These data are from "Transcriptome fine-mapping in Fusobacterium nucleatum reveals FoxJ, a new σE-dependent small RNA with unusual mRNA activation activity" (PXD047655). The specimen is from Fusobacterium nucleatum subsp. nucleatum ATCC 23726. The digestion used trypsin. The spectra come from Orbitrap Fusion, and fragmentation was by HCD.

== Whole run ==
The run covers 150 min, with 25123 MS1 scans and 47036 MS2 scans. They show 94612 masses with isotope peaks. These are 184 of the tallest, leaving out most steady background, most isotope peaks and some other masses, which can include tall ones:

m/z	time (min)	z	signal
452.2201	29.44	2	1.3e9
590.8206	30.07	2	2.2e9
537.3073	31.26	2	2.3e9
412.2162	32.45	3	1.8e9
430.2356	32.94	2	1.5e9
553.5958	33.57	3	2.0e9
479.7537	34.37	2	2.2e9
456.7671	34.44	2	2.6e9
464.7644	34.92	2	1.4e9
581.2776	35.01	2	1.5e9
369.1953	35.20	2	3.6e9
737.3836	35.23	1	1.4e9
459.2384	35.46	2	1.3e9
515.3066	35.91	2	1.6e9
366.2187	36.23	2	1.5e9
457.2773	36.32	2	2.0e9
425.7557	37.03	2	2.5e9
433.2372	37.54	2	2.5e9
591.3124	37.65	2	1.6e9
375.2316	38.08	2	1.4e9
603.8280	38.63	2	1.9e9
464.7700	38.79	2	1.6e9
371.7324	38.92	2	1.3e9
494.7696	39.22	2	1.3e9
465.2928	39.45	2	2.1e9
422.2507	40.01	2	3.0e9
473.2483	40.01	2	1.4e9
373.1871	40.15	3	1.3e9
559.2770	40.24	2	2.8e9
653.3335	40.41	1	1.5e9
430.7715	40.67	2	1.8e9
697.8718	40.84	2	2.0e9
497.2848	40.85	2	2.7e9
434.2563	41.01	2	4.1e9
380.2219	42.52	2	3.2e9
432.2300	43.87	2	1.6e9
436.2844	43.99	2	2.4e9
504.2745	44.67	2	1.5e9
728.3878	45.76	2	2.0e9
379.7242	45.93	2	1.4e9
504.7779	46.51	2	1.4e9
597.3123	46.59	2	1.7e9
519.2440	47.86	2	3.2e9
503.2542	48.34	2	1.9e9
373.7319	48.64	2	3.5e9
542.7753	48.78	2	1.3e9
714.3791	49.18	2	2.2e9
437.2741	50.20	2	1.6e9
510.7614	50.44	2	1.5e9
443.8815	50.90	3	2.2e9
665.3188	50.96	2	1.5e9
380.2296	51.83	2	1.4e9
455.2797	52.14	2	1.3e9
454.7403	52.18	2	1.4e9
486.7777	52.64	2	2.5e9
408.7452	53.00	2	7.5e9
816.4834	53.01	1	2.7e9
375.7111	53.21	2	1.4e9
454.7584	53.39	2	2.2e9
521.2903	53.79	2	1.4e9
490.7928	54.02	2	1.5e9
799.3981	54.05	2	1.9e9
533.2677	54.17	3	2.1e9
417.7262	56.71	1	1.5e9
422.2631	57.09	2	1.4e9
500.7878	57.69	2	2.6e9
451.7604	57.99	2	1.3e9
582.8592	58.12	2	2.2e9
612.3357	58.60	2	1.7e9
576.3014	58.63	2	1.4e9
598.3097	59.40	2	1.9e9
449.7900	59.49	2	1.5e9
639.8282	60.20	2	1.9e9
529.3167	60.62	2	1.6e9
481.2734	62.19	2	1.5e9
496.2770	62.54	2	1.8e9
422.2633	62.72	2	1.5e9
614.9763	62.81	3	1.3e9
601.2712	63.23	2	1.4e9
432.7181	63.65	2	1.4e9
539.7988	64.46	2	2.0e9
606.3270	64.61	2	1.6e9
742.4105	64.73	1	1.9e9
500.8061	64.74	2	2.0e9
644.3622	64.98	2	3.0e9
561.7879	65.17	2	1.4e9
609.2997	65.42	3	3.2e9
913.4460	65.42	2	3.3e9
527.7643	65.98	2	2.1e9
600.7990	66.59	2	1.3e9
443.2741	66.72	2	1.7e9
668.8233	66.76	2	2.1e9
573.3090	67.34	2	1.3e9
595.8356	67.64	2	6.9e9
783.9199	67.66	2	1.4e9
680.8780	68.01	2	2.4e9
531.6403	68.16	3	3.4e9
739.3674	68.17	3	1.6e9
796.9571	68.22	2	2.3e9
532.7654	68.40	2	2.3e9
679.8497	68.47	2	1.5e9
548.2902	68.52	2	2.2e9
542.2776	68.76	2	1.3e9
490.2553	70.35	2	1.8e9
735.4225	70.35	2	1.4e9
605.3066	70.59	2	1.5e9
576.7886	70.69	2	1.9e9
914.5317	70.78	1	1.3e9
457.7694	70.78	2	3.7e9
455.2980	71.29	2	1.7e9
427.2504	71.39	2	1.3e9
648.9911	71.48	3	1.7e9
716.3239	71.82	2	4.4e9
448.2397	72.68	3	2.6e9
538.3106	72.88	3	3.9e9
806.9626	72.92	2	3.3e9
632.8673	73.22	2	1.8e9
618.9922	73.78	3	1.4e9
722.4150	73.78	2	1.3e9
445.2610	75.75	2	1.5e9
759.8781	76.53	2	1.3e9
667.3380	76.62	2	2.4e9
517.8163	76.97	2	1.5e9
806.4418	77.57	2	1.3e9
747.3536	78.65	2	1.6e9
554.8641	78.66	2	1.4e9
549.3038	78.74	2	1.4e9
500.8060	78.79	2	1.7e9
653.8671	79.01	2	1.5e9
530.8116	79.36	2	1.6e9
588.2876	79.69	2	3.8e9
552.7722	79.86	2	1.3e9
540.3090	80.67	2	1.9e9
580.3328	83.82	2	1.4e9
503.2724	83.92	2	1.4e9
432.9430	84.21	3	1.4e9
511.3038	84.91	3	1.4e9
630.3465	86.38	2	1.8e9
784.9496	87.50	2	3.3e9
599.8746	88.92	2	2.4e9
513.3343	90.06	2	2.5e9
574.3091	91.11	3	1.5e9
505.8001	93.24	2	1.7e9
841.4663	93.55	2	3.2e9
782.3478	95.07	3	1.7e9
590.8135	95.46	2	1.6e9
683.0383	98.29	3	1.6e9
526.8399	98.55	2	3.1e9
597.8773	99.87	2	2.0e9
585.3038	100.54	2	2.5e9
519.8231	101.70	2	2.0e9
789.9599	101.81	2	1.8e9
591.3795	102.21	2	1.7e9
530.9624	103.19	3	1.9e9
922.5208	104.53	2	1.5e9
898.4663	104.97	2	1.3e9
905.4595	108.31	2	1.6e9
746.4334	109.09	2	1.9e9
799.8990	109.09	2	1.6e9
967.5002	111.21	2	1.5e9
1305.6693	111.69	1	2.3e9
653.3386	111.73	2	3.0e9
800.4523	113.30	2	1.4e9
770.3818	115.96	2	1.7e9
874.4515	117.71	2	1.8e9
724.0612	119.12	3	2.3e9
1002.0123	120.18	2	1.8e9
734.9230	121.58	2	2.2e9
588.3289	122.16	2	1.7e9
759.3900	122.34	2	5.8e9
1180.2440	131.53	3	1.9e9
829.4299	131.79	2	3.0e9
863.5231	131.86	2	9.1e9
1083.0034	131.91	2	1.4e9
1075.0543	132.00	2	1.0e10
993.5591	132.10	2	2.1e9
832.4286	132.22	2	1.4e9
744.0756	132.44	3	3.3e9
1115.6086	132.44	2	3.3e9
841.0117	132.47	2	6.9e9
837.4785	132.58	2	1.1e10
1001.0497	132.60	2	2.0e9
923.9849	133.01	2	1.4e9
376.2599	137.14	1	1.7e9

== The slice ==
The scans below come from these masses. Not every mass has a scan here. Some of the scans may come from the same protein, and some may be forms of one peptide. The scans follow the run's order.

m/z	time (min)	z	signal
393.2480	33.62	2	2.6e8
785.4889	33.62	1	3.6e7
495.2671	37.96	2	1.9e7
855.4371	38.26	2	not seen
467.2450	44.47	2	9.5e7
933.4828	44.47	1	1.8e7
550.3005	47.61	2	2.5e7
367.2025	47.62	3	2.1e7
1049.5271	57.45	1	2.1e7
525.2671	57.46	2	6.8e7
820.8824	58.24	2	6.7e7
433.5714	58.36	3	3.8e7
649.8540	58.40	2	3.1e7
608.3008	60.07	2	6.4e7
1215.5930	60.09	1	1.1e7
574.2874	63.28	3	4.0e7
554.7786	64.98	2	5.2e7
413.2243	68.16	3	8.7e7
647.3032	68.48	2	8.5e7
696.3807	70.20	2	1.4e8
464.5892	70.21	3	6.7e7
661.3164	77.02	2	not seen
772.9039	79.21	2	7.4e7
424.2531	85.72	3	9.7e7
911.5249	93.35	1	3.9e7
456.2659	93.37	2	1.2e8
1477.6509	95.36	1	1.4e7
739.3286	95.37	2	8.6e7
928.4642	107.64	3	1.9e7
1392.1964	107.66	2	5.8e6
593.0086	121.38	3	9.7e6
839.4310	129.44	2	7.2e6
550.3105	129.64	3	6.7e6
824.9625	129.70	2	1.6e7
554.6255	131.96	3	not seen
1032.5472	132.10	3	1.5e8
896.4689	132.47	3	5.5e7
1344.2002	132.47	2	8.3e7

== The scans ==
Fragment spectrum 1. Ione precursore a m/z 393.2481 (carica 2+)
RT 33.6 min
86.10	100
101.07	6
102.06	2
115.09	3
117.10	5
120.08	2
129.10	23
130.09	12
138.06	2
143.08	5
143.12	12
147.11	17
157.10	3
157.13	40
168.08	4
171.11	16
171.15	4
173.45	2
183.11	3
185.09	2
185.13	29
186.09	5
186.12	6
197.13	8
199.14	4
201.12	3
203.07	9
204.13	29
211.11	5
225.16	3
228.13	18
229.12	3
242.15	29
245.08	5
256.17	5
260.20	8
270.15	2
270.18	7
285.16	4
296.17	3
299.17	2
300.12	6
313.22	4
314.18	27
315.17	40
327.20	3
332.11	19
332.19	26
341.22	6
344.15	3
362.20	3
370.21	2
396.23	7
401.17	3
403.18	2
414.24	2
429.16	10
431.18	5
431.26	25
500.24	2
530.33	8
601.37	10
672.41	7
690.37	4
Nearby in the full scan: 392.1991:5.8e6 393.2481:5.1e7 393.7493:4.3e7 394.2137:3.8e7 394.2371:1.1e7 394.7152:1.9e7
Peptide: IAAVVQGK (near certain, 99%)
Source protein: Alanine--tRNA ligase (alaS, D5RBP3)
Explained peaks: 86.10 imm(L/I), 157.13 a(2), 315.17 y(3)-NH3, 242.15 int AAV, 204.13 y(2), 185.13 b(2), 314.18 y(3)-H2O, 332.19 y(3), 431.26 y(4), 129.10 y(1)-H2O, 228.13 int VQ, 147.11 y(1), 171.11 int AV, 143.12 int AV-CO, 130.09 y(1)-NH3, 601.37 y(6), 530.33 y(5), 672.41 y(7), 270.18 int AVV, 186.12 y(2)-H2O, 101.07 imm(Q), 341.22 int AAVV, 186.09 int QG, 143.08 int AA, 256.17 b(3), 171.15 int VV-CO, 199.14 int VV, 285.16 int VQG, 327.20 int VVQ, 115.09 int AA-CO, 414.24 y(4)-NH3

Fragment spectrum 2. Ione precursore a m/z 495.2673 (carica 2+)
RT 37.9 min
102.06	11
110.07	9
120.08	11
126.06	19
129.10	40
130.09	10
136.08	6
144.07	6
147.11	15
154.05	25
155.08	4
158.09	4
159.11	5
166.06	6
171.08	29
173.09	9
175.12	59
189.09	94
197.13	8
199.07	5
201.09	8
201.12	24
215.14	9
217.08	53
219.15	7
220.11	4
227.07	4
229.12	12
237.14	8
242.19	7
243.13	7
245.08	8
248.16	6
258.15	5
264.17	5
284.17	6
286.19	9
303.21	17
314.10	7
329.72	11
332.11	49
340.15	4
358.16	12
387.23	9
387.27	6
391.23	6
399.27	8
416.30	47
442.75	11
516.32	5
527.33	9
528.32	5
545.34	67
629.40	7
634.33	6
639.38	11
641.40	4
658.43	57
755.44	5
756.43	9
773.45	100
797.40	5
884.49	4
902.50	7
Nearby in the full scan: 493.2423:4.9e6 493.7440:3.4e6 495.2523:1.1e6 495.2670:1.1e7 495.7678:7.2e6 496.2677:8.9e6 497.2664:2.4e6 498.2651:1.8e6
Peptide: SEDLELKR (near certain, 99%)
Source protein: Uncharacterized protein (HMPREF0397_0383, D5RAZ8)
Explained peaks: 773.45 y(6), 189.09 a(2), 545.34 y(4), 175.12 y(1), 658.43 y(5), 217.08 b(2), 332.11 b(3), 416.30 y(3), 201.12 int DL-CO, 303.21 y(2), 358.16 int EDL, 229.12 int DL, 442.75 y(7)-H2O²⁺, 102.06 imm(E), 329.72 y(5)²⁺, 756.43 y(6)-NH3, 215.14 int LE-CO, 387.23 y(6)²⁺, 527.33 y(4)-H2O, 286.19 y(2)-NH3, 399.27 y(3)-NH3, 245.08 int ED, 314.10 b(3)-H2O, 243.13 int LE, 242.19 int LK, 902.50 y(7), 199.07 b(2)-H2O, 264.17 y(4)-H2O²⁺, 755.44 y(6)-H2O, 528.32 y(4)-NH3, 884.49 y(7)-H2O, 158.09 y(1)-NH3, 227.07 int ED-H2O, 641.40 y(5)-NH3, 340.15 int EDL-H2O

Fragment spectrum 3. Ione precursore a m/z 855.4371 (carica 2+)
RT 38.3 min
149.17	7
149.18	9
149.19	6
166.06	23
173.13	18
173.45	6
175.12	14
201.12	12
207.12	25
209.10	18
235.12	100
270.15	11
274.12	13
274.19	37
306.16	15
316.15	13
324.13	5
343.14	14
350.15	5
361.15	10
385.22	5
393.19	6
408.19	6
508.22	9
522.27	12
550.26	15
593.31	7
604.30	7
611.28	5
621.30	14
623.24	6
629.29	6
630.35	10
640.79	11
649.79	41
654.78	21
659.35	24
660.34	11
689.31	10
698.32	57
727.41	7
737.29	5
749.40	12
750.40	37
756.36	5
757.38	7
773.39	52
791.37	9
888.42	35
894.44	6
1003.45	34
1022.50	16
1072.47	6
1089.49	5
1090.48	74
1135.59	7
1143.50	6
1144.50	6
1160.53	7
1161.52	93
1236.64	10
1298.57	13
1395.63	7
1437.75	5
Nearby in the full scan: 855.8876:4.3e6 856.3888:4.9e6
Peptide: LC[Carbamidomethyl]SITIGAHKEDTHK (very likely, 90%)
Source protein: Uncharacterized protein (HMPREF0397_0383, D5RAZ8)
Explained peaks: 1022.50 y(9), 343.14 b(3)-H2O, 274.12 b(2), 361.15 b(3), 1236.64 y(11), 757.38 y(6), 1135.59 y(10), 894.44 y(7), 629.29 y(5), 385.22 y(3), 611.28 y(5)-H2O

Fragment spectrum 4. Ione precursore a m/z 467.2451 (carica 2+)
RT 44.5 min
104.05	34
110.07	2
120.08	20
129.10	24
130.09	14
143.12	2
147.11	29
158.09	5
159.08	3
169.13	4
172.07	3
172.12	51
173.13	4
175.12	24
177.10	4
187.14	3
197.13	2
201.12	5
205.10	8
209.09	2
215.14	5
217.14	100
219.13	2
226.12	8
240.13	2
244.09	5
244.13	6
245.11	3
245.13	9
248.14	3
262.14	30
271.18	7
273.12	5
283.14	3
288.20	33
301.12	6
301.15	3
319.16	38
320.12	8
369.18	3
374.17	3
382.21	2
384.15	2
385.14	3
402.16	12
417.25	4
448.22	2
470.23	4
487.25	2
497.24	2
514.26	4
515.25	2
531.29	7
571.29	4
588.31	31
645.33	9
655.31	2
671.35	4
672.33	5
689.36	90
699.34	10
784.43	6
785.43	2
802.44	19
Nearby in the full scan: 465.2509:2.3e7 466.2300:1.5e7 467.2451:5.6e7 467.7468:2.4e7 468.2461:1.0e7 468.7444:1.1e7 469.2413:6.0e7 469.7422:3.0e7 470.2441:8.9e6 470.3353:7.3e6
Peptide: MLTGNEIR (near certain, 99%)
Source protein: Alanine--tRNA ligase (alaS, D5RBP3)
Explained peaks: 217.14 a(2), 689.36 y(6), 104.05 imm(M), 288.20 y(2), 588.31 y(5), 175.12 y(1), 802.44 y(7), 402.16 int TGNE, 245.13 b(2), 531.29 y(4), 271.18 y(2)-NH3, 784.43 y(7)-H2O, 301.12 int GNE, 158.09 y(1)-NH3, 273.12 int TGN, 244.09 int NE, 215.14 int LT, 672.33 y(6)-NH3, 514.26 y(4)-NH3, 417.25 y(3), 571.29 y(5)-NH3, 671.35 y(6)-H2O, 187.14 int LT-CO, 172.07 int GN, 159.08 int TG, 197.13 int LT-H2O

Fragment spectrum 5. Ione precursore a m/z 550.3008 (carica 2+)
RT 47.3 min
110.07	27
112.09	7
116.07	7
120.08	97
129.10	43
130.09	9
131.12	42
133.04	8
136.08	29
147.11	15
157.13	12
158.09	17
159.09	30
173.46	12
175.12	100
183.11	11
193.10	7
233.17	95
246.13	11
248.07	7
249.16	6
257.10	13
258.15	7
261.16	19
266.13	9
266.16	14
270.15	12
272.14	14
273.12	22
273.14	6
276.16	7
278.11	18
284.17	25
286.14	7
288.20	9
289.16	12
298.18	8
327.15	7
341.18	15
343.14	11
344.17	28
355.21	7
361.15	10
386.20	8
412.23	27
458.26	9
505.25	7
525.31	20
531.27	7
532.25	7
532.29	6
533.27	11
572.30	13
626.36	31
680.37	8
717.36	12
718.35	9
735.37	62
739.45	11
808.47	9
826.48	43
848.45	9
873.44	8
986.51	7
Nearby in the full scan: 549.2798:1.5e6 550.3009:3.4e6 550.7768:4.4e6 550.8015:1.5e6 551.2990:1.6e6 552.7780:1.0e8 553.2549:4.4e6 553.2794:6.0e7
Against scan 3, this peptide measures about 610.27 Da lighter. Recurring here: scan 3's b(3). Shifted by that mass: scan 3's y(6) to 147.11 (y(1) here), y(7) to 284.17 (y(2) here), y(9) to 412.23 (y(4) here), y(10) to 525.31 (y(5) here), y(11) to 626.36 (y(6) here).
Peptide: LC[Carbamidomethyl]SITIGAHK (near certain, 99%)
Source protein: Uncharacterized protein (HMPREF0397_0383, D5RAZ8)
Explained peaks: 826.48 y(8), 129.10 y(1)-H2O, 626.36 y(6), 412.23 y(4), 110.07 imm(H), 284.17 y(2), 525.31 y(5), 147.11 y(1), 266.16 y(2)-H2O, 343.14 b(3)-H2O, 739.45 y(7), 246.13 a(2), 361.15 b(3), 130.09 y(1)-NH3, 266.13 int GAH, 808.47 y(8)-H2O, 133.04 imm(C(cam)), 355.21 y(3), 986.51 y(9)

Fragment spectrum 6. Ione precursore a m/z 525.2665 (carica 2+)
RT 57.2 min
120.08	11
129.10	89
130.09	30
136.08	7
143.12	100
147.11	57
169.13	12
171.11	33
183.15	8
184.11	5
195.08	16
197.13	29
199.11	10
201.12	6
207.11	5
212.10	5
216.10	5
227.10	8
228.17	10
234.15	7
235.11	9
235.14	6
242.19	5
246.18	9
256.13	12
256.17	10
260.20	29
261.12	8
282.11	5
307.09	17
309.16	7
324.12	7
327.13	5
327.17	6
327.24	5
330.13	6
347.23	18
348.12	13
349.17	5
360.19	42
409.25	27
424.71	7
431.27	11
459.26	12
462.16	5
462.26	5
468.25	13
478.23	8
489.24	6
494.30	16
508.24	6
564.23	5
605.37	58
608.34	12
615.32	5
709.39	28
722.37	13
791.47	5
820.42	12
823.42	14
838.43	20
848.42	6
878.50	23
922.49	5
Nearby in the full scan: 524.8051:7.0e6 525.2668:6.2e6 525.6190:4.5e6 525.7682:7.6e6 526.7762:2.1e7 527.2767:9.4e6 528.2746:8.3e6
Peptide: NPETNFSLK (near certain, 99%)
Source protein: Alanine--tRNA ligase (alaS, D5RBP3)
Explained peaks: 129.10 y(1)-H2O, 147.11 y(1), 130.09 y(1)-NH3, 260.20 y(2), 709.39 y(6), 838.43 y(7), 347.23 y(3), 195.08 b(2)-NH3, 494.30 y(4), 468.25 y(8)²⁺, 820.42 y(7)-H2O, 608.34 y(5), 120.08 imm(F), 324.12 b(3)-NH3, 212.10 b(2), 184.11 a(2), 242.19 y(2)-H2O
Apparently also in the isolation window: AVSSVPVYVK (2+, m/z 524.81): 171.11 b(2), 246.18 y(2), 409.25 y(3), 605.37 y(5), 791.47 y(7), 878.50 y(8)

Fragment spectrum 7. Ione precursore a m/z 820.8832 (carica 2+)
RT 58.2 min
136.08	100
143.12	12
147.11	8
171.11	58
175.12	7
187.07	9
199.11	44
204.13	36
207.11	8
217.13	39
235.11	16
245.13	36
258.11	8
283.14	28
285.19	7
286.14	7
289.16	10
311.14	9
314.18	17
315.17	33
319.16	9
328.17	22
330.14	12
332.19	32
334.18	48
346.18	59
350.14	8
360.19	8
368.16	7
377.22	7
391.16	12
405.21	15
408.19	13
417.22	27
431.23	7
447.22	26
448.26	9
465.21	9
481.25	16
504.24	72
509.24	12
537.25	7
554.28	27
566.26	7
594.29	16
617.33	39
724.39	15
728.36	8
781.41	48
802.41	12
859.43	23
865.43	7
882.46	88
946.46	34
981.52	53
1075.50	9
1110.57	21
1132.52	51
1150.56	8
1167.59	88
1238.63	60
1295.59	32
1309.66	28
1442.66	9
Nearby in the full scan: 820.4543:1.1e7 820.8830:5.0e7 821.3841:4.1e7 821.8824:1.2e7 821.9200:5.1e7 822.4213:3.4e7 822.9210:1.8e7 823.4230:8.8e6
Peptide: TPFYGESGGQIGDQGK (near certain, 99%)
Source protein: Alanine--tRNA ligase (alaS, D5RBP3)
Explained peaks: 136.08 imm(Y), 504.24 y(5), 346.18 b(3), 171.11 a(2), 1132.52 y(12), 199.11 b(2), 217.13 int PF-CO, 617.33 y(6), 204.13 y(2), 245.13 int PF, 946.46 y(10), 315.17 y(3)-NH3, 332.19 y(3), 1295.59 y(13), 283.14 int FY-CO, 447.22 y(4), 859.43 y(9), 328.17 b(3)-H2O, 314.18 y(3)-H2O, 481.25 a(4), 408.19 int PFY, 802.41 y(8), 509.24 b(4), 330.14 int SGGQ, 1075.50 y(11), 1442.66 y(14), 311.14 int FY, 187.07 int GE, 465.21 int PFYG, 147.11 y(1), 728.36 y(7)-NH3, 350.14 int YGE, 566.26 b(5), 368.16 int FYG, 286.14 int IGD

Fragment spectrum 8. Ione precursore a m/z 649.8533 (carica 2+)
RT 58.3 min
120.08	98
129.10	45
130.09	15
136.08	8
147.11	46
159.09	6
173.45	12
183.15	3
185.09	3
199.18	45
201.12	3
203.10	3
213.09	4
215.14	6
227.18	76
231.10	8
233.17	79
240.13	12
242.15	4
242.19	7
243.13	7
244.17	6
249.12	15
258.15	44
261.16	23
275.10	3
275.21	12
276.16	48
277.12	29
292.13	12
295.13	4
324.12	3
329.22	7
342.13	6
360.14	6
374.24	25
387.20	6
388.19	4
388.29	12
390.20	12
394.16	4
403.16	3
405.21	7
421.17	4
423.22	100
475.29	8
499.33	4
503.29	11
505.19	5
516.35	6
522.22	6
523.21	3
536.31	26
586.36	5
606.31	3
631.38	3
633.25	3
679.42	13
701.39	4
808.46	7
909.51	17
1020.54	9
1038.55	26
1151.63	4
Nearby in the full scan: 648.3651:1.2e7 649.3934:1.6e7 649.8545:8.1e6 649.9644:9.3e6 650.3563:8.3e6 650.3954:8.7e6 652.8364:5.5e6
Peptide: FLETEYQLKK (near certain, 99%)
Source protein: Uncharacterized protein (HMPREF0397_0383, D5RAZ8)
Explained peaks: 120.08 imm(F), 233.17 a(2), 147.11 y(1), 129.10 y(1)-H2O, 1038.55 y(8), 261.16 b(2), 909.51 y(7), 130.09 y(1)-NH3, 679.42 y(5), 390.20 b(3), 388.29 y(3), 275.21 y(2), 1020.54 y(8)-H2O, 136.08 imm(Y), 808.46 y(6), 405.21 int YQL, 516.35 y(4), 342.13 int ETE-H2O, 360.14 int ETE, 522.22 int TEYQ, 421.17 int EYQ, 499.33 y(4)-NH3, 1151.63 y(9), 394.16 int TEY, 403.16 int EYQ-H2O, 523.21 int ETEY

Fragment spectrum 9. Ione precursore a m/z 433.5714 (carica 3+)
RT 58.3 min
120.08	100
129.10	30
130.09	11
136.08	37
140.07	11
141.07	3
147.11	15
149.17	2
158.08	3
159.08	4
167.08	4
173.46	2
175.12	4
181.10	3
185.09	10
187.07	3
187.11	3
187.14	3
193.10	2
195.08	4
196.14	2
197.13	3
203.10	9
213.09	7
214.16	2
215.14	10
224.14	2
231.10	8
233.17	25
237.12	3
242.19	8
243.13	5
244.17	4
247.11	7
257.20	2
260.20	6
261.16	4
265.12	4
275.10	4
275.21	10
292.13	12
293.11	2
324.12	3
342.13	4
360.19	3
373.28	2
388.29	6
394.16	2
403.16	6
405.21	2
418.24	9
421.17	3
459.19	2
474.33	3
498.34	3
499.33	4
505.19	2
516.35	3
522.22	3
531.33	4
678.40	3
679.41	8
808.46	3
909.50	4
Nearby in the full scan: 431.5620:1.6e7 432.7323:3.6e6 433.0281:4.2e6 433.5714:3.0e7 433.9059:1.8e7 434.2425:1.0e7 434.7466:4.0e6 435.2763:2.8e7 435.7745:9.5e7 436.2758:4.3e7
Same neutral mass as scan 8, at another charge and at about the same time. The peaks in common include scan 8's b(2), y(1), y(2), y(3), y(4), y(5), y(6) and y(7).
Peptide: FLETEYQLKK (near certain, 99%)
Source protein: Uncharacterized protein (HMPREF0397_0383, D5RAZ8)
Explained peaks: 120.08 imm(F), 136.08 imm(Y), 129.10 y(1)-H2O, 233.17 a(2), 147.11 y(1), 292.13 int YQ, 130.09 y(1)-NH3, 275.21 y(2), 215.14 int LE-CO, 203.10 int ET-CO, 231.10 int ET, 242.19 int LK, 679.41 y(5), 213.09 int ET-H2O, 388.29 y(3), 403.16 int EYQ-H2O, 243.13 int LE, 499.33 y(4)-NH3, 261.16 b(2), 275.10 int EY-H2O, 265.12 int EY-CO, 909.50 y(7), 516.35 y(4), 808.46 y(6), 421.17 int EYQ, 522.22 int TEYQ, 498.34 y(4)-H2O, 257.20 y(2)-H2O, 394.16 int TEY, 405.21 int YQL, 293.11 int EY

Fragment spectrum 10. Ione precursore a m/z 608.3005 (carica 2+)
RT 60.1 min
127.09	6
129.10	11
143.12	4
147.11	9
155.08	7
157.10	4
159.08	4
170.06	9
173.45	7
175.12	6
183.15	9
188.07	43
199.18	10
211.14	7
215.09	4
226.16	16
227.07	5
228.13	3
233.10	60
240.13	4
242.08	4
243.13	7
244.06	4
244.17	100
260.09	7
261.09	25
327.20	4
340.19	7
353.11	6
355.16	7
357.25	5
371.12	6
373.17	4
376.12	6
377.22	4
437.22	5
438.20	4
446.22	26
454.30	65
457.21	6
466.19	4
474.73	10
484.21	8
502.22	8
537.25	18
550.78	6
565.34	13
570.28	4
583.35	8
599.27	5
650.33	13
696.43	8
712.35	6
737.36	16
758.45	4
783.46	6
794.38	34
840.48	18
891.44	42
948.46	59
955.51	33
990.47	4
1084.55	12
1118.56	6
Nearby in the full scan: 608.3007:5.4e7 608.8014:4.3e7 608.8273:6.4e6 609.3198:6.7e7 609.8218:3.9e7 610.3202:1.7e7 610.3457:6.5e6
Peptide: MEDGSLEPLPK (near certain, 99%)
Source protein: Alanine--tRNA ligase (alaS, D5RBP3)
Explained peaks: 244.17 y(2), 454.30 y(4), 233.10 a(2), 955.51 y(9), 261.09 b(2), 840.48 y(8), 226.16 y(2)-H2O, 565.34 y(5)-H2O, 1084.55 y(10), 129.10 y(1)-H2O, 147.11 y(1), 183.15 int PL-CO, 583.35 y(5), 696.43 y(6), 243.13 int LE, 211.14 int PL, 260.09 int DGS, 340.19 int LEP, 376.12 b(3), 783.46 y(7), 357.25 y(3), 373.17 int DGSL, 242.08 int DGS-H2O

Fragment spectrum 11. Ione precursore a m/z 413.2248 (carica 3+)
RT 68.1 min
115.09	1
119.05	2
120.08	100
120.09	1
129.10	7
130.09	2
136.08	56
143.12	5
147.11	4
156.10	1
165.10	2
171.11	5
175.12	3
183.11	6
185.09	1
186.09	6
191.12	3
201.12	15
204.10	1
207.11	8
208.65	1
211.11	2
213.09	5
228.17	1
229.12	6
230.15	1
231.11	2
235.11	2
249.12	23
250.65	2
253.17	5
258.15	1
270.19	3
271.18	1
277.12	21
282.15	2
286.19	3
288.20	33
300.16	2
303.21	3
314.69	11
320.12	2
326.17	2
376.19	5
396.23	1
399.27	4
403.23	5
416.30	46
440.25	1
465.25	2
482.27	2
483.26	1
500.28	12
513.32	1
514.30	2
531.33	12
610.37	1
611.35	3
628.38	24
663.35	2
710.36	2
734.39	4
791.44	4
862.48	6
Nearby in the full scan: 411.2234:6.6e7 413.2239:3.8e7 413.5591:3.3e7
Peptide: FEVAYPDLRK (near certain, 99%)
Source protein: Alanine--tRNA ligase (alaS, D5RBP3)
Explained peaks: 120.08 imm(F), 136.08 imm(Y), 416.30 y(3), 628.38 y(5), 249.12 a(2), 277.12 b(2), 201.12 int EV-CO, 531.33 y(4), 314.69 y(5)²⁺, 207.11 int AY-CO, 129.10 y(1)-H2O, 229.12 int EV, 862.48 y(7), 143.12 int VA-CO, 213.09 int PD, 376.19 b(3), 171.11 int VA, 791.44 y(6), 399.27 y(3)-NH3, 147.11 y(1), 286.19 y(2)-NH3, 611.35 y(5)-NH3, 303.21 y(2), 270.19 int LR, 130.09 y(1)-NH3, 482.27 int PDLR, 282.15 int EVA-H2O, 300.16 int EVA, 211.11 int EV-H2O, 514.30 y(4)-NH3, 235.11 int AY, 326.17 int PDL, 208.65 y(3)²⁺, 185.09 int PD-CO, 610.37 y(5)-H2O, 396.23 y(6)²⁺, 513.32 y(4)-H2O

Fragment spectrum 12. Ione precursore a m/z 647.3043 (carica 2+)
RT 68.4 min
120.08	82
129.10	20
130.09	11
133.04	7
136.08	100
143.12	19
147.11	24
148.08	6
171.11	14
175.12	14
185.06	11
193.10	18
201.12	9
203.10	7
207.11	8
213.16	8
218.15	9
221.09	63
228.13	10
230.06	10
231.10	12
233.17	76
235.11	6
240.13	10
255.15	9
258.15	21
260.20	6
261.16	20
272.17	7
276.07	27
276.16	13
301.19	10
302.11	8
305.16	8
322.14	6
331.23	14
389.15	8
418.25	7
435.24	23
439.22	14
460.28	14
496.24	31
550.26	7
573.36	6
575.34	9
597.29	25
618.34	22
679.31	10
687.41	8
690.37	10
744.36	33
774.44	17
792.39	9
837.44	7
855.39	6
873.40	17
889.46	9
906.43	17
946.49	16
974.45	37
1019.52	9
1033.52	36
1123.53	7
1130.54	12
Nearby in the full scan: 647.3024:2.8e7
Peptide: YGVTEFTGYEK (near certain, 99%)
Source protein: Alanine--tRNA ligase (alaS, D5RBP3)
Explained peaks: 136.08 imm(Y), 120.08 imm(F), 221.09 b(2), 974.45 y(8), 744.36 y(6), 496.24 y(4), 597.29 y(5), 147.11 y(1), 258.15 y(2)-H2O, 129.10 y(1)-H2O, 193.10 a(2), 873.40 y(7), 439.22 y(3), 276.16 y(2), 231.10 int TE, 1130.54 y(10), 130.09 y(1)-NH3, 679.31 b(6)-H2O, 201.12 int VT, 203.10 int TE-CO, 322.14 int TGY, 855.39 b(8)

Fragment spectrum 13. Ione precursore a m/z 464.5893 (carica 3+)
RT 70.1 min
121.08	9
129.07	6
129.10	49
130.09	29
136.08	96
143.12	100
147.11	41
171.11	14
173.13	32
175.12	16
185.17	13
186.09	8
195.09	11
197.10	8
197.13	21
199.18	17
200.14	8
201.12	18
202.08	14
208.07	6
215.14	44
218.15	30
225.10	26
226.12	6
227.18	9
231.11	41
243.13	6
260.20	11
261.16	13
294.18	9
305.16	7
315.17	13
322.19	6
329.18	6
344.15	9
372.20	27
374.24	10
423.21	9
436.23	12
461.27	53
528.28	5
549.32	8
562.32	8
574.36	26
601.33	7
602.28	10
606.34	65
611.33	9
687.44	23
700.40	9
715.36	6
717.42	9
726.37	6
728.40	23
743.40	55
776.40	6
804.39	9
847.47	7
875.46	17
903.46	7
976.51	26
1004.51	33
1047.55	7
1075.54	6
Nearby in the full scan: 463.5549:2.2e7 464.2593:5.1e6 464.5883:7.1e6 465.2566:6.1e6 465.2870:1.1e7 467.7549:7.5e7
Peptide: GITVLREEFEAK (very likely, 90%)
Source protein: Alanine--tRNA ligase (alaS, D5RBP3)
Explained peaks: 143.12 a(2), 129.10 y(1)-H2O, 147.11 y(1), 1004.51 y(8)-NH3, 218.15 y(2), 130.09 y(1)-NH3, 201.12 y(2)-NH3, 171.11 b(2), 611.33 y(10)²⁺, 200.14 y(2)-H2O, 329.18 y(3)-H2O, 528.28 int LREE

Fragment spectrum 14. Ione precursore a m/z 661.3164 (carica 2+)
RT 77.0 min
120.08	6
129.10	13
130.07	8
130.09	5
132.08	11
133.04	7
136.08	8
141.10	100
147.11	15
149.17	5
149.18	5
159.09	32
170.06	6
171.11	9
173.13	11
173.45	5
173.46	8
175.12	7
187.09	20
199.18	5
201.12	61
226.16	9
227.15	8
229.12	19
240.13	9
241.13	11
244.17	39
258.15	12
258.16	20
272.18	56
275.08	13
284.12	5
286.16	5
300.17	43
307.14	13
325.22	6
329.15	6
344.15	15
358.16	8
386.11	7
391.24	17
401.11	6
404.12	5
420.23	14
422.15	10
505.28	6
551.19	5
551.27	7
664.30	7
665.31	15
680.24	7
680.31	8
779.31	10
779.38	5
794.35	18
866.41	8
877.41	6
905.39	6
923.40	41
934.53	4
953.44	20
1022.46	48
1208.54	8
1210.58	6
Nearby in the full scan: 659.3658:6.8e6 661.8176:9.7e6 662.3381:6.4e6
Peptide: IWVEEC[Carbamidomethyl]NFPK (near certain, 99%)
Source protein: Alanine--tRNA ligase (alaS, D5RBP3)
Explained peaks: 272.18 a(2), 1022.46 y(8), 300.17 b(2), 923.40 y(7), 244.17 y(2), 159.09 imm(W), 794.35 y(6), 391.24 y(3), 665.31 y(5), 147.11 y(1), 129.10 y(1)-H2O, 422.15 int C[Carbamidomethyl]NF, 226.16 y(2)-H2O, 358.16 int VEE, 1208.54 y(9), 386.11 int EC[Carbamidomethyl]N-H2O, 133.04 imm(C(cam)), 905.39 y(7)-H2O, 505.28 y(4), 120.08 imm(F), 551.19 int EC[Carbamidomethyl]NF, 404.12 int EC[Carbamidomethyl]N, 130.09 y(1)-NH3

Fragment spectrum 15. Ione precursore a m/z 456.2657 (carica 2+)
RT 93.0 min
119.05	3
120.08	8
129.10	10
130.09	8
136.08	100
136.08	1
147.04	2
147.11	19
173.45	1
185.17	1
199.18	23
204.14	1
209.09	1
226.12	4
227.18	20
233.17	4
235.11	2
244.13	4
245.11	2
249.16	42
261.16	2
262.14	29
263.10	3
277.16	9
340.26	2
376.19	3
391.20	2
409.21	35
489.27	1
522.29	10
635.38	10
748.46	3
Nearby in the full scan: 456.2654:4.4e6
Peptide: YLLIFDK (near certain, 99%)
Source protein: Alanine--tRNA ligase (alaS, D5RBP3)
Explained peaks: 136.08 imm(Y), 249.16 a(2), 409.21 y(3), 262.14 y(2), 199.18 int LL-CO, 227.18 int LL, 147.11 y(1), 129.10 y(1)-H2O, 635.38 y(5), 522.29 y(4), 277.16 b(2), 120.08 imm(F), 130.09 y(1)-NH3, 233.17 int IF-CO, 244.13 y(2)-H2O, 263.10 int FD, 376.19 int IFD, 748.46 y(6), 245.11 y(2)-NH3, 261.16 int IF, 235.11 int FD-CO, 391.20 y(3)-H2O, 340.26 int LLI, 489.27 int LIFD

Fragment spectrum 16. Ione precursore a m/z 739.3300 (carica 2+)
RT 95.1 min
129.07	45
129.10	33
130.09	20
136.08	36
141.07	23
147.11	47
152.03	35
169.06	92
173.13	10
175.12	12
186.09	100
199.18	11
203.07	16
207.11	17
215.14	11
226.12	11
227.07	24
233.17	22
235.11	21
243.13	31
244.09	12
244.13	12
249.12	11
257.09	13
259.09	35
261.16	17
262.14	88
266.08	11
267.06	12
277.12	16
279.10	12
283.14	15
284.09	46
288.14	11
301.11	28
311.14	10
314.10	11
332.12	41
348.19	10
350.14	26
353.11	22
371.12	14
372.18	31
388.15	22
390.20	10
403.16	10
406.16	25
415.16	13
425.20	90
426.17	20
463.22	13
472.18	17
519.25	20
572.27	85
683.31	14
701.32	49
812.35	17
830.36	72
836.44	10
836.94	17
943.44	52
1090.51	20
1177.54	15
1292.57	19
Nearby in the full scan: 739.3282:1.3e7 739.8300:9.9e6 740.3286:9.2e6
Peptide: GQDSFIEEFYDK (near certain, 99%)
Source protein: Alanine--tRNA ligase (alaS, D5RBP3)
Explained peaks: 186.09 b(2), 169.06 b(2)-NH3, 425.20 y(3), 262.14 y(2), 572.27 y(4), 830.36 y(6), 943.44 y(7), 701.32 y(5), 147.11 y(1), 284.09 b(3)-NH3, 332.12 int DSF-H2O, 136.08 imm(Y), 259.09 int EE, 129.10 y(1)-H2O, 243.13 int IE, 372.18 int IEE, 301.11 b(3), 350.14 int DSF, 406.16 int EEF, 233.17 int FI-CO, 388.15 b(4), 235.11 int SF, 1090.51 y(8), 519.25 int FIEE, 130.09 y(1)-NH3, 426.17 int FYD, 1292.57 y(10), 812.35 y(6)-H2O, 207.11 int SF-CO, 261.16 int FI, 203.07 int DS, 277.12 int EF, 1177.54 y(9), 283.14 int FY-CO, 683.31 y(5)-H2O, 371.12 b(4)-NH3, 463.22 y(7)-H2O²⁺, 279.10 int YD, 244.09 int QD, 244.13 y(2)-H2O, 215.14 int IE-CO, 249.12 int EF-CO, 348.19 int SFI, 390.20 int FIE, 311.14 int FY

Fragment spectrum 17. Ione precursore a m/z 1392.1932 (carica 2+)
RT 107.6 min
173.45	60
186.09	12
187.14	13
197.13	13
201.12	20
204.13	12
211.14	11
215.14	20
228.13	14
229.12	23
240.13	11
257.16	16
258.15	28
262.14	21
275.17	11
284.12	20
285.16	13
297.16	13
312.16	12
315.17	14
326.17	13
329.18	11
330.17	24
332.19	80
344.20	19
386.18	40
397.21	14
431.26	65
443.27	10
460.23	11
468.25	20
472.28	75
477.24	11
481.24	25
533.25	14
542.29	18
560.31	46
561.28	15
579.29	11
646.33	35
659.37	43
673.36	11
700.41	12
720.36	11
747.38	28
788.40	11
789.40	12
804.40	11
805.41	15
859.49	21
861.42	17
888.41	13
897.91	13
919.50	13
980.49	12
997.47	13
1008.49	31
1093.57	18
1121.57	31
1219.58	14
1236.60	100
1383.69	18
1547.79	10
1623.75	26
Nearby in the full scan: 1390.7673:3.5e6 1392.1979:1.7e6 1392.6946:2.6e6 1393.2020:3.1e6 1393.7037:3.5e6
Peptide: RNDFLTGGFLDGTNDSTLSIVEVGQK (near certain, 99%)
Source protein: Uncharacterized protein (HMPREF0397_0383, D5RAZ8)
Explained peaks: 1236.60 b(11), 332.19 y(3), 431.26 y(4), 560.31 y(5), 659.37 y(6), 386.18 b(3), 646.33 b(5), 1121.57 b(10), 1008.49 b(9), 747.38 b(6), 258.15 y(2)-NH3, 1623.75 b(15), 229.12 int LD, 859.49 y(8), 201.12 int LS, 215.14 int LT, 542.29 y(5)-H2O, 1093.57 a(10), 1383.69 prec-NH3²⁺, 861.42 b(8), 257.16 y(2)-H2O, 315.17 y(3)-NH3, 1219.58 b(11)-NH3, 533.25 b(4), 187.14 int LT-CO, 997.47 b(19)-H2O²⁺, 197.13 int LT-H2O, 897.91 b(17)-NH3²⁺, 285.16 int VGQ, 186.09 int GQ, 980.49 a(9), 275.17 y(2), 477.24 int DFLT, 329.18 int LTGG, 804.40 b(7), 1547.79 y(15)

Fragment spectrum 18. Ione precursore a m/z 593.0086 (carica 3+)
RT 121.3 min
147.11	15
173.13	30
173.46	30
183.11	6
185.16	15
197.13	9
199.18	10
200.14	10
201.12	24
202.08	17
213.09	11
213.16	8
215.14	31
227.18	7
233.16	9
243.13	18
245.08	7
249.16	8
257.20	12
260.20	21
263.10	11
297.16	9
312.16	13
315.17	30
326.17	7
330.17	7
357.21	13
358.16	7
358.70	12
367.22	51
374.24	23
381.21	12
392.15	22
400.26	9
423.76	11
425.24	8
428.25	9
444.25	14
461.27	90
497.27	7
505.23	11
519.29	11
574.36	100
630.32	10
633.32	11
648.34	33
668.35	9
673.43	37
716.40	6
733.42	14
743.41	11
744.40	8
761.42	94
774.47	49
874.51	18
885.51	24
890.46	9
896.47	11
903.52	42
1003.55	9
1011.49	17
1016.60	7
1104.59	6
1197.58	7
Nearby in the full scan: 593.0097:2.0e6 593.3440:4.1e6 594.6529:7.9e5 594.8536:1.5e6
Peptide: KKFDEIIETVISNLK (near certain, 99%)
Source protein: Uncharacterized protein (HMPREF0397_0383, D5RAZ8)
Explained peaks: 574.36 y(5), 761.42 b(6), 461.27 y(4), 774.47 y(7), 903.52 y(8), 673.43 y(6), 648.34 b(5), 215.14 int EI-CO, 315.17 int ISN, 173.13 int TV-CO, 885.51 y(8)-H2O, 201.12 int TV, 374.24 y(3), 392.15 int FDE, 260.20 y(2), 243.13 int EI, 874.51 b(7), 202.08 int SN, 185.16 int VI-CO, 147.11 y(1), 444.25 y(4)-NH3, 733.42 a(6), 357.21 y(3)-NH3, 312.16 int ETV-H2O, 257.20 b(2), 381.21 b(6)²⁺, 743.41 b(6)-H2O, 263.10 int FD, 505.23 int FDEI, 519.29 b(4), 199.18 int II-CO, 630.32 b(5)-H2O, 1003.55 b(8), 428.25 int ISNL, 297.16 int ISN-H2O, 213.16 int VI, 330.17 int ETV, 227.18 int II, 245.08 int DE, 358.16 int DEI, 1016.60 y(9), 183.11 int TV-H2O, 1104.59 b(9)

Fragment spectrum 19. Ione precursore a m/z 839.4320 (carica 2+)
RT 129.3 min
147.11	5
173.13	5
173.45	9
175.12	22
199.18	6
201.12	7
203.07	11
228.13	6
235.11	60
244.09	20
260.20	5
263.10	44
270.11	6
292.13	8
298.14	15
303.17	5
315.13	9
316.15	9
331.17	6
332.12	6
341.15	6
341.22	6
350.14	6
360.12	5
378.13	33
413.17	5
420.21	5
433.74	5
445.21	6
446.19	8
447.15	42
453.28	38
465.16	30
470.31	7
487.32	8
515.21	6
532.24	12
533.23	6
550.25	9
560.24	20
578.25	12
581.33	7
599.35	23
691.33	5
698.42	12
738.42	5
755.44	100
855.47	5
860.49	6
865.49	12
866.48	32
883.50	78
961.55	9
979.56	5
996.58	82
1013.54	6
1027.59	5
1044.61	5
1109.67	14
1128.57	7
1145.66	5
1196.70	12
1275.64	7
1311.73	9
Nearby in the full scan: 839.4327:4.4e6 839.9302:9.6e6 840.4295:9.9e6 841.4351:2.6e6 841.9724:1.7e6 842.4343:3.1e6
Peptide: GADAAM[Oxidation]TAIEMINLIK (very likely, 90%)
Source protein: 6,7-dimethyl-8-ribityllumazine synthase (ribH, Q8RIR4)
Explained peaks: 244.09 b(3), 315.13 b(4), 487.32 y(4), 860.49 y(7), 147.11 y(1), 1027.59 y(9)-NH3, 1145.66 y(10), 1044.61 y(9), 260.20 y(2)

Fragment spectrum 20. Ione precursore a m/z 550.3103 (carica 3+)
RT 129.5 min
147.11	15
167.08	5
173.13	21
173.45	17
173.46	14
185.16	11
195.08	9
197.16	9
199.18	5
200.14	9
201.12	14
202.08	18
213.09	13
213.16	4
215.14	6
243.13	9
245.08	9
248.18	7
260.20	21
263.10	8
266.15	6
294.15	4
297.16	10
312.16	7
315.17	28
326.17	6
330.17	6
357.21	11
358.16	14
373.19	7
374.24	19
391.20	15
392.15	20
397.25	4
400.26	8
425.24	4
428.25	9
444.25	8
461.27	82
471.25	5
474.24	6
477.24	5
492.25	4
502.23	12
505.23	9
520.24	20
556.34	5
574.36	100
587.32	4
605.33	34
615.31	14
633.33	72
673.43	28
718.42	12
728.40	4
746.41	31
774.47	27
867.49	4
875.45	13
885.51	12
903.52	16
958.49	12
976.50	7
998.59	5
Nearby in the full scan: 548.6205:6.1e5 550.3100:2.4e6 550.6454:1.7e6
Against scan 18, the neutral mass is about 128.09 Da lighter. Recurring here: that scan's y(1), y(2), y(3), y(4), y(5), y(6), y(7) and y(8). Moved by the same mass: scan 18's b(4) to 391.20 (b(3) here), b(5) to 520.24 (b(4) here), b(6) to 633.33 (b(5) here), b(7) to 746.41 (b(6) here), b(8) to 875.45 (b(7) here).
Peptide: KFDEIIETVISNLK (near certain, 99%)
Source protein: Uncharacterized protein (HMPREF0397_0383, D5RAZ8)
Explained peaks: 574.36 y(5), 461.27 y(4), 633.33 b(5), 605.33 a(5), 746.41 b(6), 315.17 int ISN, 673.43 y(6), 774.47 y(7), 173.13 int TV-CO, 260.20 y(2), 520.24 b(4), 392.15 int FDE, 374.24 y(3), 202.08 int SN, 903.52 y(8), 147.11 y(1), 391.20 b(3), 615.31 b(5)-H2O, 201.12 int TV, 358.16 int DEI, 875.45 b(7), 885.51 y(8)-H2O, 718.42 a(6), 958.49 b(8)-H2O, 502.23 b(4)-H2O, 357.21 y(3)-NH3, 185.16 int VI-CO, 297.16 int ISN-H2O, 243.13 int EI, 505.23 int FDEI, 428.25 int ISNL, 245.08 int DE, 444.25 y(4)-NH3, 263.10 int FD, 248.18 a(2), 373.19 b(3)-H2O, 976.50 b(8), 312.16 int ETV-H2O, 330.17 int ETV, 215.14 int EI-CO, 471.25 int DEII, 998.59 y(9)-H2O, 556.34 y(5)-H2O, 213.16 int VI, 492.25 a(4), 728.40 b(6)-H2O

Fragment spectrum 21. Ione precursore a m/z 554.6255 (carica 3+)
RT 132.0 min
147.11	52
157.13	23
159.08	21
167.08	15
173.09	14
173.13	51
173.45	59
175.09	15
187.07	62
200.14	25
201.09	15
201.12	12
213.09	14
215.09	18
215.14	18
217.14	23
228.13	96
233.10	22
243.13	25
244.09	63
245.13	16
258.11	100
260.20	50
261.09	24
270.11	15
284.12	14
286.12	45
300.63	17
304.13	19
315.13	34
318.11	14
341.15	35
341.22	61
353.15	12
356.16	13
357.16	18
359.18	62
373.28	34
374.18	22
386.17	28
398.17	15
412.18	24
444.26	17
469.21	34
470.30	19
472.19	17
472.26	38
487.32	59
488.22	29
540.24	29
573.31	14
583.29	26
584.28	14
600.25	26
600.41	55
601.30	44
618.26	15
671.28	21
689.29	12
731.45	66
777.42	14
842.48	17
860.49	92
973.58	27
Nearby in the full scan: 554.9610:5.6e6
Compared with scan 19, this peptide measures about 15.99 Da lighter. The peaks in common include scan 19's b(3), b(4), y(1), y(2), y(4) and y(7).
Peptide: GADAAMTAIEMINLIK (near certain, 99%)
Source protein: 6,7-dimethyl-8-ribityllumazine synthase (ribH, Q8RIR4)
Explained peaks: 258.11 int ADA, 860.49 y(7), 731.45 y(6), 244.09 b(3), 359.18 int MIN, 341.22 int INL, 487.32 y(4), 600.41 y(5), 147.11 y(1), 260.20 y(2), 286.12 int AMT-H2O, 472.26 int MINL, 315.13 b(4), 373.28 y(3), 488.22 int EMIN, 386.17 b(5), 973.58 y(8), 600.25 b(7)-H2O, 374.18 int IEM, 671.28 b(8)-H2O, 470.30 y(4)-NH3, 304.13 int AMT, 842.48 y(7)-H2O, 618.26 b(7), 356.16 int IEM-H2O, 689.29 b(8)

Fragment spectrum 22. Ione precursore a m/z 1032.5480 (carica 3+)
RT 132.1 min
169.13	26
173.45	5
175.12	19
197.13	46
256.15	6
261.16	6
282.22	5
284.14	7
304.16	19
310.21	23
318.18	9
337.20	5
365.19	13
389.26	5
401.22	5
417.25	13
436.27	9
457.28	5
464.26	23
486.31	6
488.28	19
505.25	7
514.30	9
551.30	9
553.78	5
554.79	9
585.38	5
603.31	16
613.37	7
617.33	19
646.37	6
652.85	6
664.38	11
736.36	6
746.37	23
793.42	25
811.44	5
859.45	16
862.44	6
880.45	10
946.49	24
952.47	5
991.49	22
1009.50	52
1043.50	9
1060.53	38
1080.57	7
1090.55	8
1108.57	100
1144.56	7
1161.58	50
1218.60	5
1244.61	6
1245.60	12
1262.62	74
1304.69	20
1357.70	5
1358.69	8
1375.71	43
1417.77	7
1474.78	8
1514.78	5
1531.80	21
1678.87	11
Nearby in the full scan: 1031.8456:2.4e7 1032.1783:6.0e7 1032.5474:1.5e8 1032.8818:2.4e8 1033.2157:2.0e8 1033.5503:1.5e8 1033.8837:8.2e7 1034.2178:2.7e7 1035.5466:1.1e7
Peptide: GVAHVSLESEVPVIFGVLTTNSIEEAIER (near certain, 99%)
Source protein: 6,7-dimethyl-8-ribityllumazine synthase (ribH, Q8RIR4)
Explained peaks: 1108.57 b(11), 1262.62 y(11), 1009.50 b(10), 1161.58 y(10), 197.13 int VP, 1375.71 y(12), 1060.53 y(9), 169.13 int VP-CO, 793.42 b(8), 946.49 y(8), 464.26 b(5), 310.21 int PVI, 746.37 y(6), 991.49 b(10)-H2O, 1531.80 y(14), 1304.69 b(13), 304.16 y(2), 617.33 y(5), 175.12 y(1), 488.28 y(4), 603.31 b(12)²⁺, 859.45 y(7), 365.19 b(4), 417.25 y(3), 1245.60 y(11)-NH3, 664.38 b(7), 1678.87 y(15), 880.45 b(9), 1043.50 y(9)-NH3, 554.79 b(11)²⁺, 436.27 a(5), 551.30 b(6), 514.30 int PVIFG, 318.18 int IFG, 1358.69 y(12)-NH3, 1090.55 b(11)-H2O, 1474.78 y(13), 613.37 int PVIFGV, 1080.57 a(11), 1417.77 b(14), 1144.56 y(10)-NH3, 505.25 b(10)²⁺, 646.37 b(7)-H2O, 1244.61 y(11)-H2O, 652.85 b(13)²⁺, 261.16 int IF, 862.44 b(9)-H2O, 1357.70 y(12)-H2O, 337.20 a(4), 457.28 int PVIF, 811.44 b(16)²⁺, 1514.78 y(14)-NH3

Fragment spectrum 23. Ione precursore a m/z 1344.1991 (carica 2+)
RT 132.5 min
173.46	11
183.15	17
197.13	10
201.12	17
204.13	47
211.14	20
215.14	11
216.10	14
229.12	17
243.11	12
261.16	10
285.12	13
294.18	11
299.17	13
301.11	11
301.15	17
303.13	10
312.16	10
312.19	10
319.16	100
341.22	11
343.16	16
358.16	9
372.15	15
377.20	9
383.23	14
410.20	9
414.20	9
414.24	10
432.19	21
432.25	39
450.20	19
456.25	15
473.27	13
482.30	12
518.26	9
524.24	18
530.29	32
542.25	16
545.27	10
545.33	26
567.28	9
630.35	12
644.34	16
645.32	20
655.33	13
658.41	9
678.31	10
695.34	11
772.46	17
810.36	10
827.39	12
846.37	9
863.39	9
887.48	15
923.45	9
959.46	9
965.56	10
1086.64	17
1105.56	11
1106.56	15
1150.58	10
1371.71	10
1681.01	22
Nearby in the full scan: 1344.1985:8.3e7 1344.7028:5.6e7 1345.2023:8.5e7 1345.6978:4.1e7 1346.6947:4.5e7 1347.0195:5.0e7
Peptide: FSNTLDQGIQLVNQEIDNLLIN[Deamidated]GK (very likely, 90%)
Source protein: Alanine--tRNA ligase (alaS, D5RBP3)
Explained peaks: 319.16 y(3), 204.13 y(2), 432.25 y(4), 545.33 y(5), 432.19 b(4)-H2O, 450.20 b(4), 772.46 y(7), 301.15 y(3)-H2O, 343.16 int IDN, 887.48 y(8), 456.25 int IDNL, 372.15 int NQE, 299.17 int QGI, 285.12 int SNT-H2O, 301.11 int DQG, 341.22 int QLV, 303.13 int SNT, 1371.71 y(12), 414.24 y(4)-H2O, 678.31 b(6), 545.27 b(5)-H2O, 846.37 b(8)-NH3, 414.20 int LDQG, 863.39 b(8), 658.41 y(6), 959.46 b(9)-NH3, 358.16 int EID

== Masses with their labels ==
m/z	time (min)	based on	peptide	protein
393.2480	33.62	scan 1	IAAVVQGK	alaS
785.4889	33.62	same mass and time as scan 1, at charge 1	IAAVVQGK	alaS
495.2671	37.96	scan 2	SEDLELKR	Uncharacterized protein (D5RAZ8)
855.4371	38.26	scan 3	LC[Carbamidomethyl]SITIGAHKEDTHK	Uncharacterized protein (D5RAZ8)
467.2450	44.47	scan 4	MLTGNEIR	alaS
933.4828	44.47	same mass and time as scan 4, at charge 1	MLTGNEIR	alaS
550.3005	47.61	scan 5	LC[Carbamidomethyl]SITIGAHK	Uncharacterized protein (D5RAZ8)
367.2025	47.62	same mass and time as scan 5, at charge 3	LC[Carbamidomethyl]SITIGAHK	Uncharacterized protein (D5RAZ8)
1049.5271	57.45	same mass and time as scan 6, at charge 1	NPETNFSLK	alaS
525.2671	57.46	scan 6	NPETNFSLK	alaS
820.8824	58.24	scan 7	TPFYGESGGQIGDQGK	alaS
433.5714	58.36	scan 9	FLETEYQLKK	Uncharacterized protein (D5RAZ8)
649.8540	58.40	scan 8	FLETEYQLKK	Uncharacterized protein (D5RAZ8)
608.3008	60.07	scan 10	MEDGSLEPLPK	alaS
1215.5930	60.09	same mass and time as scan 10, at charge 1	MEDGSLEPLPK	alaS
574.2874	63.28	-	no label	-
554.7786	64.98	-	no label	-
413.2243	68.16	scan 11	FEVAYPDLRK	alaS
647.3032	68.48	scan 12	YGVTEFTGYEK	alaS
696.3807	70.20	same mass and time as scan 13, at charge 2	GITVLREEFEAK	alaS
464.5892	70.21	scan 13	GITVLREEFEAK	alaS
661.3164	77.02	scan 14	IWVEEC[Carbamidomethyl]NFPK	alaS
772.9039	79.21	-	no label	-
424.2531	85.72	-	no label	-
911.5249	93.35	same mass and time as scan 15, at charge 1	YLLIFDK	alaS
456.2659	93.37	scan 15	YLLIFDK	alaS
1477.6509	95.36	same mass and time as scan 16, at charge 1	GQDSFIEEFYDK	alaS
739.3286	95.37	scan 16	GQDSFIEEFYDK	alaS
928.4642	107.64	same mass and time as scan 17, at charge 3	RNDFLTGGFLDGTNDSTLSIVEVGQK	Uncharacterized protein (D5RAZ8)
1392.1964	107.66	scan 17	RNDFLTGGFLDGTNDSTLSIVEVGQK	Uncharacterized protein (D5RAZ8)
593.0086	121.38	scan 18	KKFDEIIETVISNLK	Uncharacterized protein (D5RAZ8)
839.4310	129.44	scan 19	GADAAM[Oxidation]TAIEMINLIK	ribH
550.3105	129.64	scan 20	KFDEIIETVISNLK	Uncharacterized protein (D5RAZ8)
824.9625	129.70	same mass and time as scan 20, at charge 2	KFDEIIETVISNLK	Uncharacterized protein (D5RAZ8)
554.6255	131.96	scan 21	GADAAMTAIEMINLIK	ribH
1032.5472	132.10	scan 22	GVAHVSLESEVPVIFGVLTTNSIEEAIER	ribH
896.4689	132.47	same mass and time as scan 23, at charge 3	FSNTLDQGIQLVNQEIDNLLIN[Deamidated]GK	alaS
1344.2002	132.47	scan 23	FSNTLDQGIQLVNQEIDNLLIN[Deamidated]GK	alaS

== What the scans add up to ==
- Scans 1, 4, 6, 7, 10, 11, 12, 13, 14, 15, 16 and 23: 12 peptides of Alanine--tRNA ligase (alaS, D5RBP3). These scans cover residues 1-8, 134-143, 209-219, 231-238, 265-273, 333-342, 358-381, 411-422, 441-463 and 481-503 of its 867 residues.
- Scans 2, 3, 5, 8, 9, 17, 18 and 20: 7 peptides of Uncharacterized protein (HMPREF0397_0383, D5RAZ8). These scans cover residues 6-15, 44-58, 97-137 and 150-157 of its 318 residues.
- Scans 19, 21 and 22: 2 peptides of 6,7-dimethyl-8-ribityllumazine synthase (ribH, Q8RIR4). These scans cover residues 99-127 and 136-151 of its 153 residues.